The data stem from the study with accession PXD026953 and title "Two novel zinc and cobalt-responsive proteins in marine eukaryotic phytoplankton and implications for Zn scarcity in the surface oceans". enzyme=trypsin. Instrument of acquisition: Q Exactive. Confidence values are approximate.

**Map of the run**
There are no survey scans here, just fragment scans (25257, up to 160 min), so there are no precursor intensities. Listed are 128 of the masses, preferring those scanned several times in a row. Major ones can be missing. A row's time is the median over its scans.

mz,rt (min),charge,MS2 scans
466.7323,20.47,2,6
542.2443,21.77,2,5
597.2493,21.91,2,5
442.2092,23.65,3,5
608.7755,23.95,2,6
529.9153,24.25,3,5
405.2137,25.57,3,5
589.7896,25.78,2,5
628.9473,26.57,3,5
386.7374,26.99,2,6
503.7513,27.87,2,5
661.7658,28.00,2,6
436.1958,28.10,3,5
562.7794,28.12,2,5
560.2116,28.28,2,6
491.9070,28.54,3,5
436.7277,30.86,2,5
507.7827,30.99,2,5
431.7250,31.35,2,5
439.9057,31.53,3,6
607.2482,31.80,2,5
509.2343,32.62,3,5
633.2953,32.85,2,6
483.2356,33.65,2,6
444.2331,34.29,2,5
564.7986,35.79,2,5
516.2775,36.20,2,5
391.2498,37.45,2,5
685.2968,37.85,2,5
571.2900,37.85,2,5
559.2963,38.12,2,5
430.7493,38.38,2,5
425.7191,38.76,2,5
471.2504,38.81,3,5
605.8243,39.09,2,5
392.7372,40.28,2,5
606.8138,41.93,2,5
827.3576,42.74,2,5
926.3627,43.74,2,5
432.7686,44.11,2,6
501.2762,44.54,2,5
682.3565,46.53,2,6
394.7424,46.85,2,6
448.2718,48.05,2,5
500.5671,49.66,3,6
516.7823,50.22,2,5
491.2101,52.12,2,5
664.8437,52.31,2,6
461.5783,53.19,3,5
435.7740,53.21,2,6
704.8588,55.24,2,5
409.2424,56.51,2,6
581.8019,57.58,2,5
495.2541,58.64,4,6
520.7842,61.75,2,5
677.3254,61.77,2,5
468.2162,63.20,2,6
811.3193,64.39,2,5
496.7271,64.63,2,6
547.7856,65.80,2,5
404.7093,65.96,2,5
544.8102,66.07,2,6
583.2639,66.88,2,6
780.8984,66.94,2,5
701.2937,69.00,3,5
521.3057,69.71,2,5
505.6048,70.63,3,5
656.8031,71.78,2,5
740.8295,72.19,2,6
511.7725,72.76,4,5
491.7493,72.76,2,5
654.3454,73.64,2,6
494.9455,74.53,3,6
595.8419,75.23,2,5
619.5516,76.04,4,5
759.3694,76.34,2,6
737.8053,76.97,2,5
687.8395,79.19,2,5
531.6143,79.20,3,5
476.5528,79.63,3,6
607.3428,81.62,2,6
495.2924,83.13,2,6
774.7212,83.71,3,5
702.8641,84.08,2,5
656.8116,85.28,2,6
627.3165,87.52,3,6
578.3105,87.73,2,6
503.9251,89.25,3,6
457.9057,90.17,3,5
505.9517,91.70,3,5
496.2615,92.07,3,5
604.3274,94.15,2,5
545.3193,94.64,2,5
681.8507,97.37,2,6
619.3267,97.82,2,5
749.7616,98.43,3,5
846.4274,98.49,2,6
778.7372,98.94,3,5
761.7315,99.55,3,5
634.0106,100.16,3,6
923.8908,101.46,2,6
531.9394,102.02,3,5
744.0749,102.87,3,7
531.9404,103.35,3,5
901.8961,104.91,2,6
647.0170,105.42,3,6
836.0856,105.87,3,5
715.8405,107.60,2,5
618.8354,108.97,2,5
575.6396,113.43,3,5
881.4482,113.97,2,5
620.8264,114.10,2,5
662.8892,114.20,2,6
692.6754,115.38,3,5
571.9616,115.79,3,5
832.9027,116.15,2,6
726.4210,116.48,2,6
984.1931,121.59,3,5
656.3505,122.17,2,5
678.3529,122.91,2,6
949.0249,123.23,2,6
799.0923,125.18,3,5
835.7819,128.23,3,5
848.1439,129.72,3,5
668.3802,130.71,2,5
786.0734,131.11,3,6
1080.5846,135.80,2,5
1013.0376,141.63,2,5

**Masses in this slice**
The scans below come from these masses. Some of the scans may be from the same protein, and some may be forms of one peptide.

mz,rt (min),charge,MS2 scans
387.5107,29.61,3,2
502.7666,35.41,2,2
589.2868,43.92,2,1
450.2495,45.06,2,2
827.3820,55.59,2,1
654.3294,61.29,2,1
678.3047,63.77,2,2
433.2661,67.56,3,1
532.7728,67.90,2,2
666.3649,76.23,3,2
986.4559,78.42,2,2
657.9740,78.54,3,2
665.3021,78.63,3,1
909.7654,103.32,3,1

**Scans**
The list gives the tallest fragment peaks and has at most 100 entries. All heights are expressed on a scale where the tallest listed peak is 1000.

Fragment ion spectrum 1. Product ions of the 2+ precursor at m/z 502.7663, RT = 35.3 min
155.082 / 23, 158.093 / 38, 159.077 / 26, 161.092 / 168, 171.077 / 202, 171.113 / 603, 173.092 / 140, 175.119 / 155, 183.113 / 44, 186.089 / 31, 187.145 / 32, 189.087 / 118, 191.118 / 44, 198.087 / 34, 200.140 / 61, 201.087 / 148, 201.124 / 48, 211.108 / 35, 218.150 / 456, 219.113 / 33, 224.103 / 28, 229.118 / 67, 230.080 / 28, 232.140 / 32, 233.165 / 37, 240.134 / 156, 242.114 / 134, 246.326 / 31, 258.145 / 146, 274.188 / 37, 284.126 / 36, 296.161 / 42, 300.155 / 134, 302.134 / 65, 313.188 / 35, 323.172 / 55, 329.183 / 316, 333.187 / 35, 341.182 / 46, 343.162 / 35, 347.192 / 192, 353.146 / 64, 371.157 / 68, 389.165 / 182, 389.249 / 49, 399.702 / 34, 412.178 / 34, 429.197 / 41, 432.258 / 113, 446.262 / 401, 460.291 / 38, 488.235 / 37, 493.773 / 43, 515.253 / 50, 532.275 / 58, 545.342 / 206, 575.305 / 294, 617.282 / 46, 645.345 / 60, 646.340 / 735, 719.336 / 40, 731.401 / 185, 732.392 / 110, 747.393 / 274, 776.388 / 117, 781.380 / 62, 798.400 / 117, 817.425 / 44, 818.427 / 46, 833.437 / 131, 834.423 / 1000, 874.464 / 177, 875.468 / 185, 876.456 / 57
Labelled peaks: 218.150 is y2+ | 347.192 is y3+ | 446.262 is y4+ | 575.305 is y5+ | 646.340 is y6+ | 747.393 is y7+ | 834.423 is y8+ | 171.113 is b2+ | 258.145 is b3+ | 200.140 is y2-H2O+ | 201.124 is y2-NH3+ | 329.183 is y3-H2O+ | 240.134 is b3-H2O+ | 341.182 is b4-H2O+ | 155.082 is internal-TA-H2O | 161.092 is internal-ST-CO | 171.077 is internal-ST-H2O | 173.092 is internal-TA | 189.087 is internal-ST | 201.087 is internal-AE | 211.108 is internal-EV-H2O | 229.118 is internal-EV | 284.126 is internal-TAE-H2O | 300.155 is internal-AEV | 302.134 is internal-TAE | 389.165 is internal-STAE | 429.197 is internal-AEVE
Putative IDs:
1. GLSTAEVEAK [secure]

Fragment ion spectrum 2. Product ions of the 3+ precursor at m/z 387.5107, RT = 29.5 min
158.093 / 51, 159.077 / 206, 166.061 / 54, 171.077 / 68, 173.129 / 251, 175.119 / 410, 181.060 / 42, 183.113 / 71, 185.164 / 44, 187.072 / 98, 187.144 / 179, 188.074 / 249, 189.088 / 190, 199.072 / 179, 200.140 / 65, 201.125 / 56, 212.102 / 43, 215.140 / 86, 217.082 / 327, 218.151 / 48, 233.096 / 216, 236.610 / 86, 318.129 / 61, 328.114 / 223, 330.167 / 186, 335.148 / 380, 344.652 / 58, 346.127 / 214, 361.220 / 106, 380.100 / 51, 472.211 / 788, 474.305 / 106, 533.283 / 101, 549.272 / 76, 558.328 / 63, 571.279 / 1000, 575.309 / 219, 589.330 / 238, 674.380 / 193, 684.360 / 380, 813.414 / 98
Labelled peaks: 175.119 is y1+ | 335.148 is y2+ | 472.211 is y3+ | 236.610 is y3++ | 571.279 is y4+ | 684.360 is y5+ | 813.414 is y6+ | 158.093 is y1-NH3+ | 318.129 is y2-NH3+ | 233.096 is a2+ | 189.088 is internal-ES-CO | 199.072 is internal-ES-H2O | 217.082 is internal-ES | 328.114 is internal-ESE-H2O | 330.167 is internal-SEI | 346.127 is internal-ESE
Putative IDs:
1. MESEIVHC[+57.0215]R [secure]

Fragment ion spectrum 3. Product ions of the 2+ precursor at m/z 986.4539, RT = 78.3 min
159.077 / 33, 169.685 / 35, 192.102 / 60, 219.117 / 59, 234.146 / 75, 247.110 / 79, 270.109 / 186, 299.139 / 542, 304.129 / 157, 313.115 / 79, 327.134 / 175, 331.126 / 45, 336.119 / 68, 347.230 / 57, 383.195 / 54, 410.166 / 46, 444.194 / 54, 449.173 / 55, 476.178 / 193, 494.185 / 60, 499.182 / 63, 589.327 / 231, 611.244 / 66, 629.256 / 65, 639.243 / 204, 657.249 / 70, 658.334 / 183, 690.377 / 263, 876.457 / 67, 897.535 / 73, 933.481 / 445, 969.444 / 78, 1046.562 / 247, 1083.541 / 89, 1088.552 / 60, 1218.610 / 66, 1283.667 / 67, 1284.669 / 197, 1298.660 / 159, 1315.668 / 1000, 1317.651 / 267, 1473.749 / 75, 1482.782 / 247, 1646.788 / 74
Labelled peaks: 234.146 is y2+ | 347.230 is y3+ | 589.327 is y6+ | 690.377 is y7+ | 876.457 is y8+ | 933.481 is y9+ | 1046.562 is y10+ | 1218.610 is y12+ | 1315.668 is y13+ | 658.334 is y13++ | 1473.749 is y15+ | 327.134 is b2+ | 499.182 is b4+ | 657.249 is b6+ | 639.243 is b6-H2O+ | 299.139 is a2+ | 629.256 is a6+ | 159.077 is internal-GT | 270.109 is internal-PGD | 331.126 is internal-GDGT | 336.119 is internal-YGD | 383.195 is internal-PGDI
Putative IDs:
1. YYGDGTPGDIGWTGGQLSK [secure]

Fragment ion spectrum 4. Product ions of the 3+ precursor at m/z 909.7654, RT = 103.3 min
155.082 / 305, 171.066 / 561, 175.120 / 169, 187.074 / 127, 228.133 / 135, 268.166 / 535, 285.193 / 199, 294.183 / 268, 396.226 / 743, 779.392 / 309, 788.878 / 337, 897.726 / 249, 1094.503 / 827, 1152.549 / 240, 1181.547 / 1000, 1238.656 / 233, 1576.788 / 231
Labelled peaks: no assignments
Putative IDs: unknown

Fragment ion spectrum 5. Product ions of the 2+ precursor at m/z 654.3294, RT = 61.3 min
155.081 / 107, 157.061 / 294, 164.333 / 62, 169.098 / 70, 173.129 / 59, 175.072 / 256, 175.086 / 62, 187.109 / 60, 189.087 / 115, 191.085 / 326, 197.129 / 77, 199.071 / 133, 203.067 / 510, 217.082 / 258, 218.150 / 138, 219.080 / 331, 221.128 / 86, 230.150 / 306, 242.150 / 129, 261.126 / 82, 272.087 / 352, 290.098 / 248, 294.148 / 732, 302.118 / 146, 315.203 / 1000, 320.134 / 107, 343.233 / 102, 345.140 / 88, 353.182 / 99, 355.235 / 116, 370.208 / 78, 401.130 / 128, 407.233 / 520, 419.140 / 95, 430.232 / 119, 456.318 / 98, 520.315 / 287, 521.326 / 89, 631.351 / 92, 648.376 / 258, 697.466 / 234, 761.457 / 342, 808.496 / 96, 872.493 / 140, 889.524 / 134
Labelled peaks: 294.148 is y2+ | 407.233 is y3+ | 520.315 is y4+ | 648.376 is y5+ | 761.457 is y6+ | 889.524 is y7+ | 203.067 is b2+ | 290.098 is b3+ | 419.140 is b4+ | 230.150 is y2-CH4SO+ | 343.233 is y3-CH4SO+ | 456.318 is y4-CH4SO+ | 631.351 is y5-NH3+ | 872.493 is y7-NH3+ | 272.087 is b3-H2O+ | 401.130 is b4-H2O+ | 175.072 is a2+ | 189.087 is internal-SE-CO | 199.071 is internal-SE-H2O | 217.082 is internal-SE | 242.150 is internal-QL | 261.126 is internal-LM[+15.9949] | 345.140 is internal-SEQ | 355.235 is internal-LQI | 370.208 is internal-QLQ
Putative IDs:
1. SDSEQLQILM[+15.9949]K [secure]

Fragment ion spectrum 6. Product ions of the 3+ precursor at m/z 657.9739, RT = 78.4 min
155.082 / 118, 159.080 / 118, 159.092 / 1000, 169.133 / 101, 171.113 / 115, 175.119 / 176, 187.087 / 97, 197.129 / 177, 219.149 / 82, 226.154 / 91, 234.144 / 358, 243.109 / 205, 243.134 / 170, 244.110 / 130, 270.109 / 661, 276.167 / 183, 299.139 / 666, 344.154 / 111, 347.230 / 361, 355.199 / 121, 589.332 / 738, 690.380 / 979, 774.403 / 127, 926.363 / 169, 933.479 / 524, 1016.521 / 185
The same neutral mass as scan 3, at another charge and at about the same time. Shared peaks include scan 3's y2+, y3+, y6+, y7+ and y9+.
Labelled peaks: 234.144 is y2+ | 347.230 is y3+ | 589.332 is y6+ | 690.380 is y7+ | 933.479 is y9+ | 926.363 is b9+ | 299.139 is a2+ | 155.082 is internal-PG | 171.113 is internal-IG | 243.109 is internal-GGQ | 244.110 is internal-GW | 270.109 is internal-PGD | 159.092 is imm(W)
Putative IDs:
1. YYGDGTPGDIGWTGGQLSK [probable]

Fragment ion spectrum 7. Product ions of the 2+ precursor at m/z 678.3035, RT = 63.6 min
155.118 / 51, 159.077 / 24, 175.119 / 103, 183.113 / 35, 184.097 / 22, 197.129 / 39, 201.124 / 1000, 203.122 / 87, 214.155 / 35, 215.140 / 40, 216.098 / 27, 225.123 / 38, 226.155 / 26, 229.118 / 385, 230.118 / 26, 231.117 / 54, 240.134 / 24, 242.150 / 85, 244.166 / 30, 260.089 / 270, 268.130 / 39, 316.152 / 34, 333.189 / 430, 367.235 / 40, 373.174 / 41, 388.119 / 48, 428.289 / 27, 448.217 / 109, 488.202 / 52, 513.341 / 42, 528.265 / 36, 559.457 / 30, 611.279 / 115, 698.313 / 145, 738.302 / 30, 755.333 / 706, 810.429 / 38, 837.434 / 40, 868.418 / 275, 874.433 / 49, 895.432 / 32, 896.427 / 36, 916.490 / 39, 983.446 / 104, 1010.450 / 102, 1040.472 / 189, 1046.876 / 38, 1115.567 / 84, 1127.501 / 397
Labelled peaks: 175.119 is y1+ | 333.189 is y3+ | 448.217 is y4+ | 611.279 is y5+ | 698.313 is y6+ | 755.333 is y7+ | 868.418 is y8+ | 983.446 is y9+ | 1040.472 is y10+ | 1127.501 is y11+ | 229.118 is b2+ | 316.152 is b3+ | 373.174 is b4+ | 488.202 is b5+ | 738.302 is y7-NH3+ | 201.124 is a2+ | 159.077 is internal-GT | 260.089 is internal-SGD
Putative IDs:
1. DLSGDLGSYDGTR [probable]

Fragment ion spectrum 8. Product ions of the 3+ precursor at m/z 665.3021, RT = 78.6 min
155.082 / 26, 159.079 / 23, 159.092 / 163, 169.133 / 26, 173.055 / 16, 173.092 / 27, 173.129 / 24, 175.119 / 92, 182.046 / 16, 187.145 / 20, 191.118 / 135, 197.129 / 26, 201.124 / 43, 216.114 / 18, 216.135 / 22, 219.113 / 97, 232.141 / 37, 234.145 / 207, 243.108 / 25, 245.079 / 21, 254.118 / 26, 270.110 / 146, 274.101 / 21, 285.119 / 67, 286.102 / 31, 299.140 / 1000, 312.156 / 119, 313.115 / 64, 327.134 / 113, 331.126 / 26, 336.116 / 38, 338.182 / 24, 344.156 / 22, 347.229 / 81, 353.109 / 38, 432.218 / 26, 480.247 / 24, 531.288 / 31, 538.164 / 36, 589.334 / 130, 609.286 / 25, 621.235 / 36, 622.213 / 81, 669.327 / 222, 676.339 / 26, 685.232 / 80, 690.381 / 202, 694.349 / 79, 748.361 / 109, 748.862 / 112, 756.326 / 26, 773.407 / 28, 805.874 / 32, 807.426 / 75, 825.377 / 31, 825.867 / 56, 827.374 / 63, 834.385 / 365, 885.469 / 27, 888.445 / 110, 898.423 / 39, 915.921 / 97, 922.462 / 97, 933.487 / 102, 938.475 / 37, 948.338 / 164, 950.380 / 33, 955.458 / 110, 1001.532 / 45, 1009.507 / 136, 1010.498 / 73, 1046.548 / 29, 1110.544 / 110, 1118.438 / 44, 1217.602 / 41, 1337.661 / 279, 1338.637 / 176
Relative to scan 6, the neutral mass is about 21.98 Da heavier. Recurring here: scan 6's y2+, y3+, y6+, y7+ and y9+. Shifted by that mass: scan 6's b9+ to 948.338.
Labelled peaks: 234.145 is y2+ | 347.229 is y3+ | 589.334 is y6+ | 690.381 is y7+ | 933.487 is y9+ | 1046.548 is y10+ | 1337.661 is y13+ | 669.327 is y13++ | 748.361 is y15++ | 805.874 is y16++ | 834.385 is y17++ | 915.921 is y18++ | 327.134 is b2+ | 948.338 is b9+ | 1118.438 is b11+ | 216.135 is y2-H2O+ | 825.377 is y17-H2O++ | 825.867 is y17-NH3++ | 299.140 is a2+ | 155.082 is internal-PG | 173.055 is internal-GD | 173.129 is internal-LS-CO | 201.124 is internal-LS | 243.108 is internal-GGQ | 274.101 is internal-DGT | 331.126 is internal-GDGT | 336.116 is internal-YGD | 344.156 is internal-TGGQ | 159.092 is imm(W) | 748.862 is y15++ iso1
Putative IDs:
1. YYGDGTPGDIGWTGGQLSK, carrying a sodium ion in place of a proton (+21.982 Da) at an undetermined site [probable]

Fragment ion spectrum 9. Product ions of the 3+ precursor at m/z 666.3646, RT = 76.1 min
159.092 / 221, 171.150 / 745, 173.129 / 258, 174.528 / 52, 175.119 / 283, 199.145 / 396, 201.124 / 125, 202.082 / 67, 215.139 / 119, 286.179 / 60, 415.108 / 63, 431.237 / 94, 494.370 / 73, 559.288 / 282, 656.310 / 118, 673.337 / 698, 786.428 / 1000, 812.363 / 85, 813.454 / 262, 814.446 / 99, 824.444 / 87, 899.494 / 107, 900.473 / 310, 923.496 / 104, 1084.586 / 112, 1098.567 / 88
Labelled peaks: 175.119 is y1+ | 431.237 is y3+ | 559.288 is y4+ | 673.337 is y5+ | 786.428 is y6+ | 899.494 is y7+ | 1084.586 is y9+ | 199.145 is b2+ | 286.179 is b3+ | 814.446 is b8+ | 1098.567 is b11+ | 656.310 is y5-NH3+ | 171.150 is a2+ | 173.129 is internal-SL-CO | 201.124 is internal-SL
Putative IDs:
1. VVSLDKDGVNAILNQQQR [secure]

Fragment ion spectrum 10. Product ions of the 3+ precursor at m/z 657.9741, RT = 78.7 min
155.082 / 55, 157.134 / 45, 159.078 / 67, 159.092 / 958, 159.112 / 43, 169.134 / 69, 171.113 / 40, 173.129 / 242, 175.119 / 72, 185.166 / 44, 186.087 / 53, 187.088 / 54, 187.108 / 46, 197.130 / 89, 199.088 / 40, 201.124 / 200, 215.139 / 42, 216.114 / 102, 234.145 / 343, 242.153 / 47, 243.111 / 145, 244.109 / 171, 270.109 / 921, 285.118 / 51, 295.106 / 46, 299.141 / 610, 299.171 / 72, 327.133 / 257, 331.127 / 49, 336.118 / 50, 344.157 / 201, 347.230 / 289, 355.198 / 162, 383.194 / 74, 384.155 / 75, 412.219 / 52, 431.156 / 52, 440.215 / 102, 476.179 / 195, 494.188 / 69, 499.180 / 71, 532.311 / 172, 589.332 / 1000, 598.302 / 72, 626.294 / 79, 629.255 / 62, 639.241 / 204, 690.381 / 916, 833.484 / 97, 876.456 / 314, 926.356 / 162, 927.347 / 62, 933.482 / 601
The same precursor as scan 6 and at about the same time. The peaks in common include that scan's b9+, y2+, y3+, y6+, y7+ and y9+.
Labelled peaks: 234.145 is y2+ | 347.230 is y3+ | 532.311 is y5+ | 589.332 is y6+ | 690.381 is y7+ | 876.456 is y8+ | 933.482 is y9+ | 327.133 is b2+ | 384.155 is b3+ | 499.180 is b4+ | 926.356 is b9+ | 639.241 is b6-H2O+ | 299.141 is a2+ | 155.082 is internal-PG | 159.078 is internal-GT | 171.113 is internal-IG | 173.129 is internal-LS-CO | 186.087 is internal-GQ | 201.124 is internal-LS | 216.114 is internal-GW-CO | 243.111 is internal-GGQ | 244.109 is internal-GW | 270.109 is internal-PGD | 299.171 is internal-GQL | 331.127 is internal-GDGT | 336.118 is internal-YGD | 344.157 is internal-TGGQ | 383.194 is internal-PGDI | 440.215 is internal-PGDIG | 626.294 is internal-PGDIGW | 159.092 is imm(W)
Putative IDs:
1. YYGDGTPGDIGWTGGQLSK [secure]

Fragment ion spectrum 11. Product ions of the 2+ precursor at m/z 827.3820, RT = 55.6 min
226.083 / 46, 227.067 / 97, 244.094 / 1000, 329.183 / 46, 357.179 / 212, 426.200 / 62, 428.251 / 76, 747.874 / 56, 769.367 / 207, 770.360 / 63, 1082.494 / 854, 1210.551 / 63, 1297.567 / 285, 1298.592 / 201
Labelled peaks: 769.367 is y6+ | 1082.494 is y9+ | 1210.551 is y10+ | 1297.567 is y11+ | 244.094 is b2+ | 357.179 is b3+ | 770.360 is b7+ | 226.083 is b2-H2O+ | 227.067 is b2-NH3+ | 426.200 is b4-H2O+ | 329.183 is a3+
Putative IDs:
1. DQISQPTDGC[+57.0215]YLTR [probable]

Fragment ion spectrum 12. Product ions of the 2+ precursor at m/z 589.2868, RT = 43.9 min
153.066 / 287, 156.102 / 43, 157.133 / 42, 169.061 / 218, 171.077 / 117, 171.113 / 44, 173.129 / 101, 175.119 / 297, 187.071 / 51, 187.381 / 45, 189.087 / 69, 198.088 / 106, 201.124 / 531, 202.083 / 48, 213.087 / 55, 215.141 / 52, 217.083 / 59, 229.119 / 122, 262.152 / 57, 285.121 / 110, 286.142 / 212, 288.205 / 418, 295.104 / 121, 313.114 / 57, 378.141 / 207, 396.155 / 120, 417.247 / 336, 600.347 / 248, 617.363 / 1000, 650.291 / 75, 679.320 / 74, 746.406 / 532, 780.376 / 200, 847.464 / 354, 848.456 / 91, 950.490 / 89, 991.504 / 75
Labelled peaks: 175.119 is y1+ | 288.205 is y2+ | 417.247 is y3+ | 617.363 is y5+ | 746.406 is y6+ | 847.464 is y7+ | 991.504 is y9+ | 187.071 is b2+ | 169.061 is b2-H2O+ | 313.114 is b4-H2O+ | 171.077 is internal-ST-H2O | 173.129 is internal-SI-CO | 189.087 is internal-ST | 201.124 is internal-SI | 202.083 is internal-GGS | 217.083 is internal-ES
Putative IDs:
1. EGGSTESIEIR [uncertain]
2. EGGSTESLELR [uncertain]
Leucine and isoleucine cannot be told apart here.

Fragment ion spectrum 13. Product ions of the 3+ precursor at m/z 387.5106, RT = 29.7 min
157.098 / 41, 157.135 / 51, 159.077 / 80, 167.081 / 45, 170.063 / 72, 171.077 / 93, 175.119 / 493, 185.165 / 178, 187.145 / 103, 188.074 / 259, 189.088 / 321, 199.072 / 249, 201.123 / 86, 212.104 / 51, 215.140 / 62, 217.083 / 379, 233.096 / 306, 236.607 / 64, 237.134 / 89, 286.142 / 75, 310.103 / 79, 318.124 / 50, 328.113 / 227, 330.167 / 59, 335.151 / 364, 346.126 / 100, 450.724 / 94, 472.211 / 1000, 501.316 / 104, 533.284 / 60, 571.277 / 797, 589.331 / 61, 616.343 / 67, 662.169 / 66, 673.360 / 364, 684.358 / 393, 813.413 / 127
Same precursor as scan 2 and at about the same time. Recurring here: scan 2's y1+, y2+, y3+, y3++, y4+, y5+ and y6+.
Labelled peaks: 175.119 is y1+ | 335.151 is y2+ | 472.211 is y3+ | 236.607 is y3++ | 571.277 is y4+ | 286.142 is y4++ | 684.358 is y5+ | 813.413 is y6+ | 450.724 is y7++ | 318.124 is y2-NH3+ | 233.096 is a2+ | 189.088 is internal-ES-CO | 199.072 is internal-ES-H2O | 217.083 is internal-ES | 237.134 is internal-VH | 328.113 is internal-ESE-H2O | 330.167 is internal-SEI | 346.126 is internal-ESE
Putative IDs:
1. MESEIVHC[+57.0215]R [secure]

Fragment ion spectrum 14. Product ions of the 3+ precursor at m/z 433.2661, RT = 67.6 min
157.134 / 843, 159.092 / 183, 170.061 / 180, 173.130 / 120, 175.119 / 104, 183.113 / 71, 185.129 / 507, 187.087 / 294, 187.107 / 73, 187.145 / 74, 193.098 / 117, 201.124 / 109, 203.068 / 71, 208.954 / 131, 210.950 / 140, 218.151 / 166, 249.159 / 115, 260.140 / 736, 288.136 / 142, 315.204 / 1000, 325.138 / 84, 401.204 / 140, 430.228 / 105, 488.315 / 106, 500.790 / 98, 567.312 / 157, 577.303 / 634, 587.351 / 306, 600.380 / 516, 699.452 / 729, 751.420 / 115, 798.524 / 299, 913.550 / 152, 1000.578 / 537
Labelled peaks: 600.380 is y5+ | 699.452 is y6+ | 798.524 is y7+ | 913.550 is y8+ | 1000.578 is y9+ | 500.790 is y9++ | 185.129 is b2+ | 157.134 is a2+ | 173.130 is internal-IS-CO | 183.113 is internal-IS-H2O | 201.124 is internal-IS | 203.068 is internal-SD | 401.204 is internal-SDVV
Putative IDs:
1. IAISDVVIRPSK [secure]

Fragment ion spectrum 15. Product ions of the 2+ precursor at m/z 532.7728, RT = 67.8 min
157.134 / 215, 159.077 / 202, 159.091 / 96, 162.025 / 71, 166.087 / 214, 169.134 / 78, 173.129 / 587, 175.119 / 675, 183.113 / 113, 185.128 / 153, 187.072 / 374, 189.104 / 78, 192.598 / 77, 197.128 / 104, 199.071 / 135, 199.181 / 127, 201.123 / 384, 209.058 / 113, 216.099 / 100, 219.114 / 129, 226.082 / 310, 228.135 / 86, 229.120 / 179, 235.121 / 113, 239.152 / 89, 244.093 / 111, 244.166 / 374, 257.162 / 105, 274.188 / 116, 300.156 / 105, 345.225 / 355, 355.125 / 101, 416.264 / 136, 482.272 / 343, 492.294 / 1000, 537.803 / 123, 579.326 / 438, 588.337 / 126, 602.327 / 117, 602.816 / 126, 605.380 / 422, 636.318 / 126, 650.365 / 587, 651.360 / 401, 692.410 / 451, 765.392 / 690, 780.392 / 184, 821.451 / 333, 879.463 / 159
Labelled peaks: 175.119 is y1+ | 274.188 is y2+ | 345.225 is y3+ | 492.294 is y4+ | 605.380 is y5+ | 692.410 is y6+ | 821.451 is y7+ | 244.093 is b2+ | 257.162 is y2-NH3+ | 226.082 is b2-H2O+ | 355.125 is b3-H2O+ | 216.099 is a2+
Putative IDs:
1. ENESIFAVR [secure]

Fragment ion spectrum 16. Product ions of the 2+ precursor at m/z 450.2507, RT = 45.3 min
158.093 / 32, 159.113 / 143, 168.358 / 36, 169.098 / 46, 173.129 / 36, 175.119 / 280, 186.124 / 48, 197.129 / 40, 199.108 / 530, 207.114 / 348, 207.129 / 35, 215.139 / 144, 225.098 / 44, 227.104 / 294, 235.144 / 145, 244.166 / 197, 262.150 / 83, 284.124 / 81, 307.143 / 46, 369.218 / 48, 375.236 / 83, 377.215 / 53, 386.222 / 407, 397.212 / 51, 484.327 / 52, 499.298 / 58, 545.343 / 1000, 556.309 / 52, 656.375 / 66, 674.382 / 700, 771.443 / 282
Labelled peaks: 175.119 is y1+ | 262.150 is y2+ | 375.236 is y3+ | 545.343 is y5+ | 674.382 is y6+ | 771.443 is y7+ | 386.222 is y7++ | 158.093 is y1-NH3+ | 656.375 is y6-H2O+ | 377.215 is y7-H2O++ | 169.098 is internal-AP | 199.108 is internal-PE-CO | 227.104 is internal-PE | 284.124 is internal-PEG | 397.212 is internal-PEGL
Putative IDs:
1. GAPEGLISR [secure]

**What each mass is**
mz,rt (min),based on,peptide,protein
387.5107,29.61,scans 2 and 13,MESEIVHC[+57.0215]R,Lhcr3
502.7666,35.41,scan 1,GLSTAEVEAK,P-type sodium-transporting ATPase4 (B8BRF4)
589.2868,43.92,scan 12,EGGSTESIEIR (I or L uncertain),J domain-containing protein (B8BXL7)
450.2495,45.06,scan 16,GAPEGLISR,P-type sodium-transporting ATPase4 (B8BRF4)
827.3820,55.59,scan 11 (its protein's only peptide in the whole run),DQISQPTDGC[+57.0215]YLTR,Pherophorin domain-containing protein (B8LBN4) (rests on one peptide)
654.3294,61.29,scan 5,SDSEQLQILM[+15.9949]K,P-type sodium-transporting ATPase4 (B8BRF4)
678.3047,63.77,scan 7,DLSGDLGSYDGTR,P-type sodium-transporting ATPase4 (B8BRF4)
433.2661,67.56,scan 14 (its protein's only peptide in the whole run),IAISDVVIRPSK,Arsenite methyltransferase (B8C7I4) (rests on one peptide)
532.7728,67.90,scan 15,ENESIFAVR,VPS9 domain-containing protein (B8C3M4)
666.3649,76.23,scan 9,VVSLDKDGVNAILNQQQR,P-type sodium-transporting ATPase4 (B8BRF4)
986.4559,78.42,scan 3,YYGDGTPGDIGWTGGQLSK,Lhcr3
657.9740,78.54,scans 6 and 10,YYGDGTPGDIGWTGGQLSK,Lhcr3
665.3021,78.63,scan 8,YYGDGTPGDIGWTGGQLSK + a sodium ion in place of a proton (+21.982 Da) (site open),Lhcr3
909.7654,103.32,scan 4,not assigned,-

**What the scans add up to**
- Scans 1, 5, 7, 9 and 16: 5 peptides of P-type sodium-transporting ATPase4 (THAPSDRAFT_204, B8BRF4, Thalassiosira pseudonana). These scans cover residues 30-39, 495-503, 514-531, 546-558 and 650-660 of its 1015 residues.
- Scans 2, 3, 6, 8, 10 and 13: 2 peptides of Fucoxanthin chl a/c light-harvesting protein (Lhcr3, B8C2K6, Thalassiosira pseudonana). These scans cover residues 137-155 and 165-173 of its 198 residues.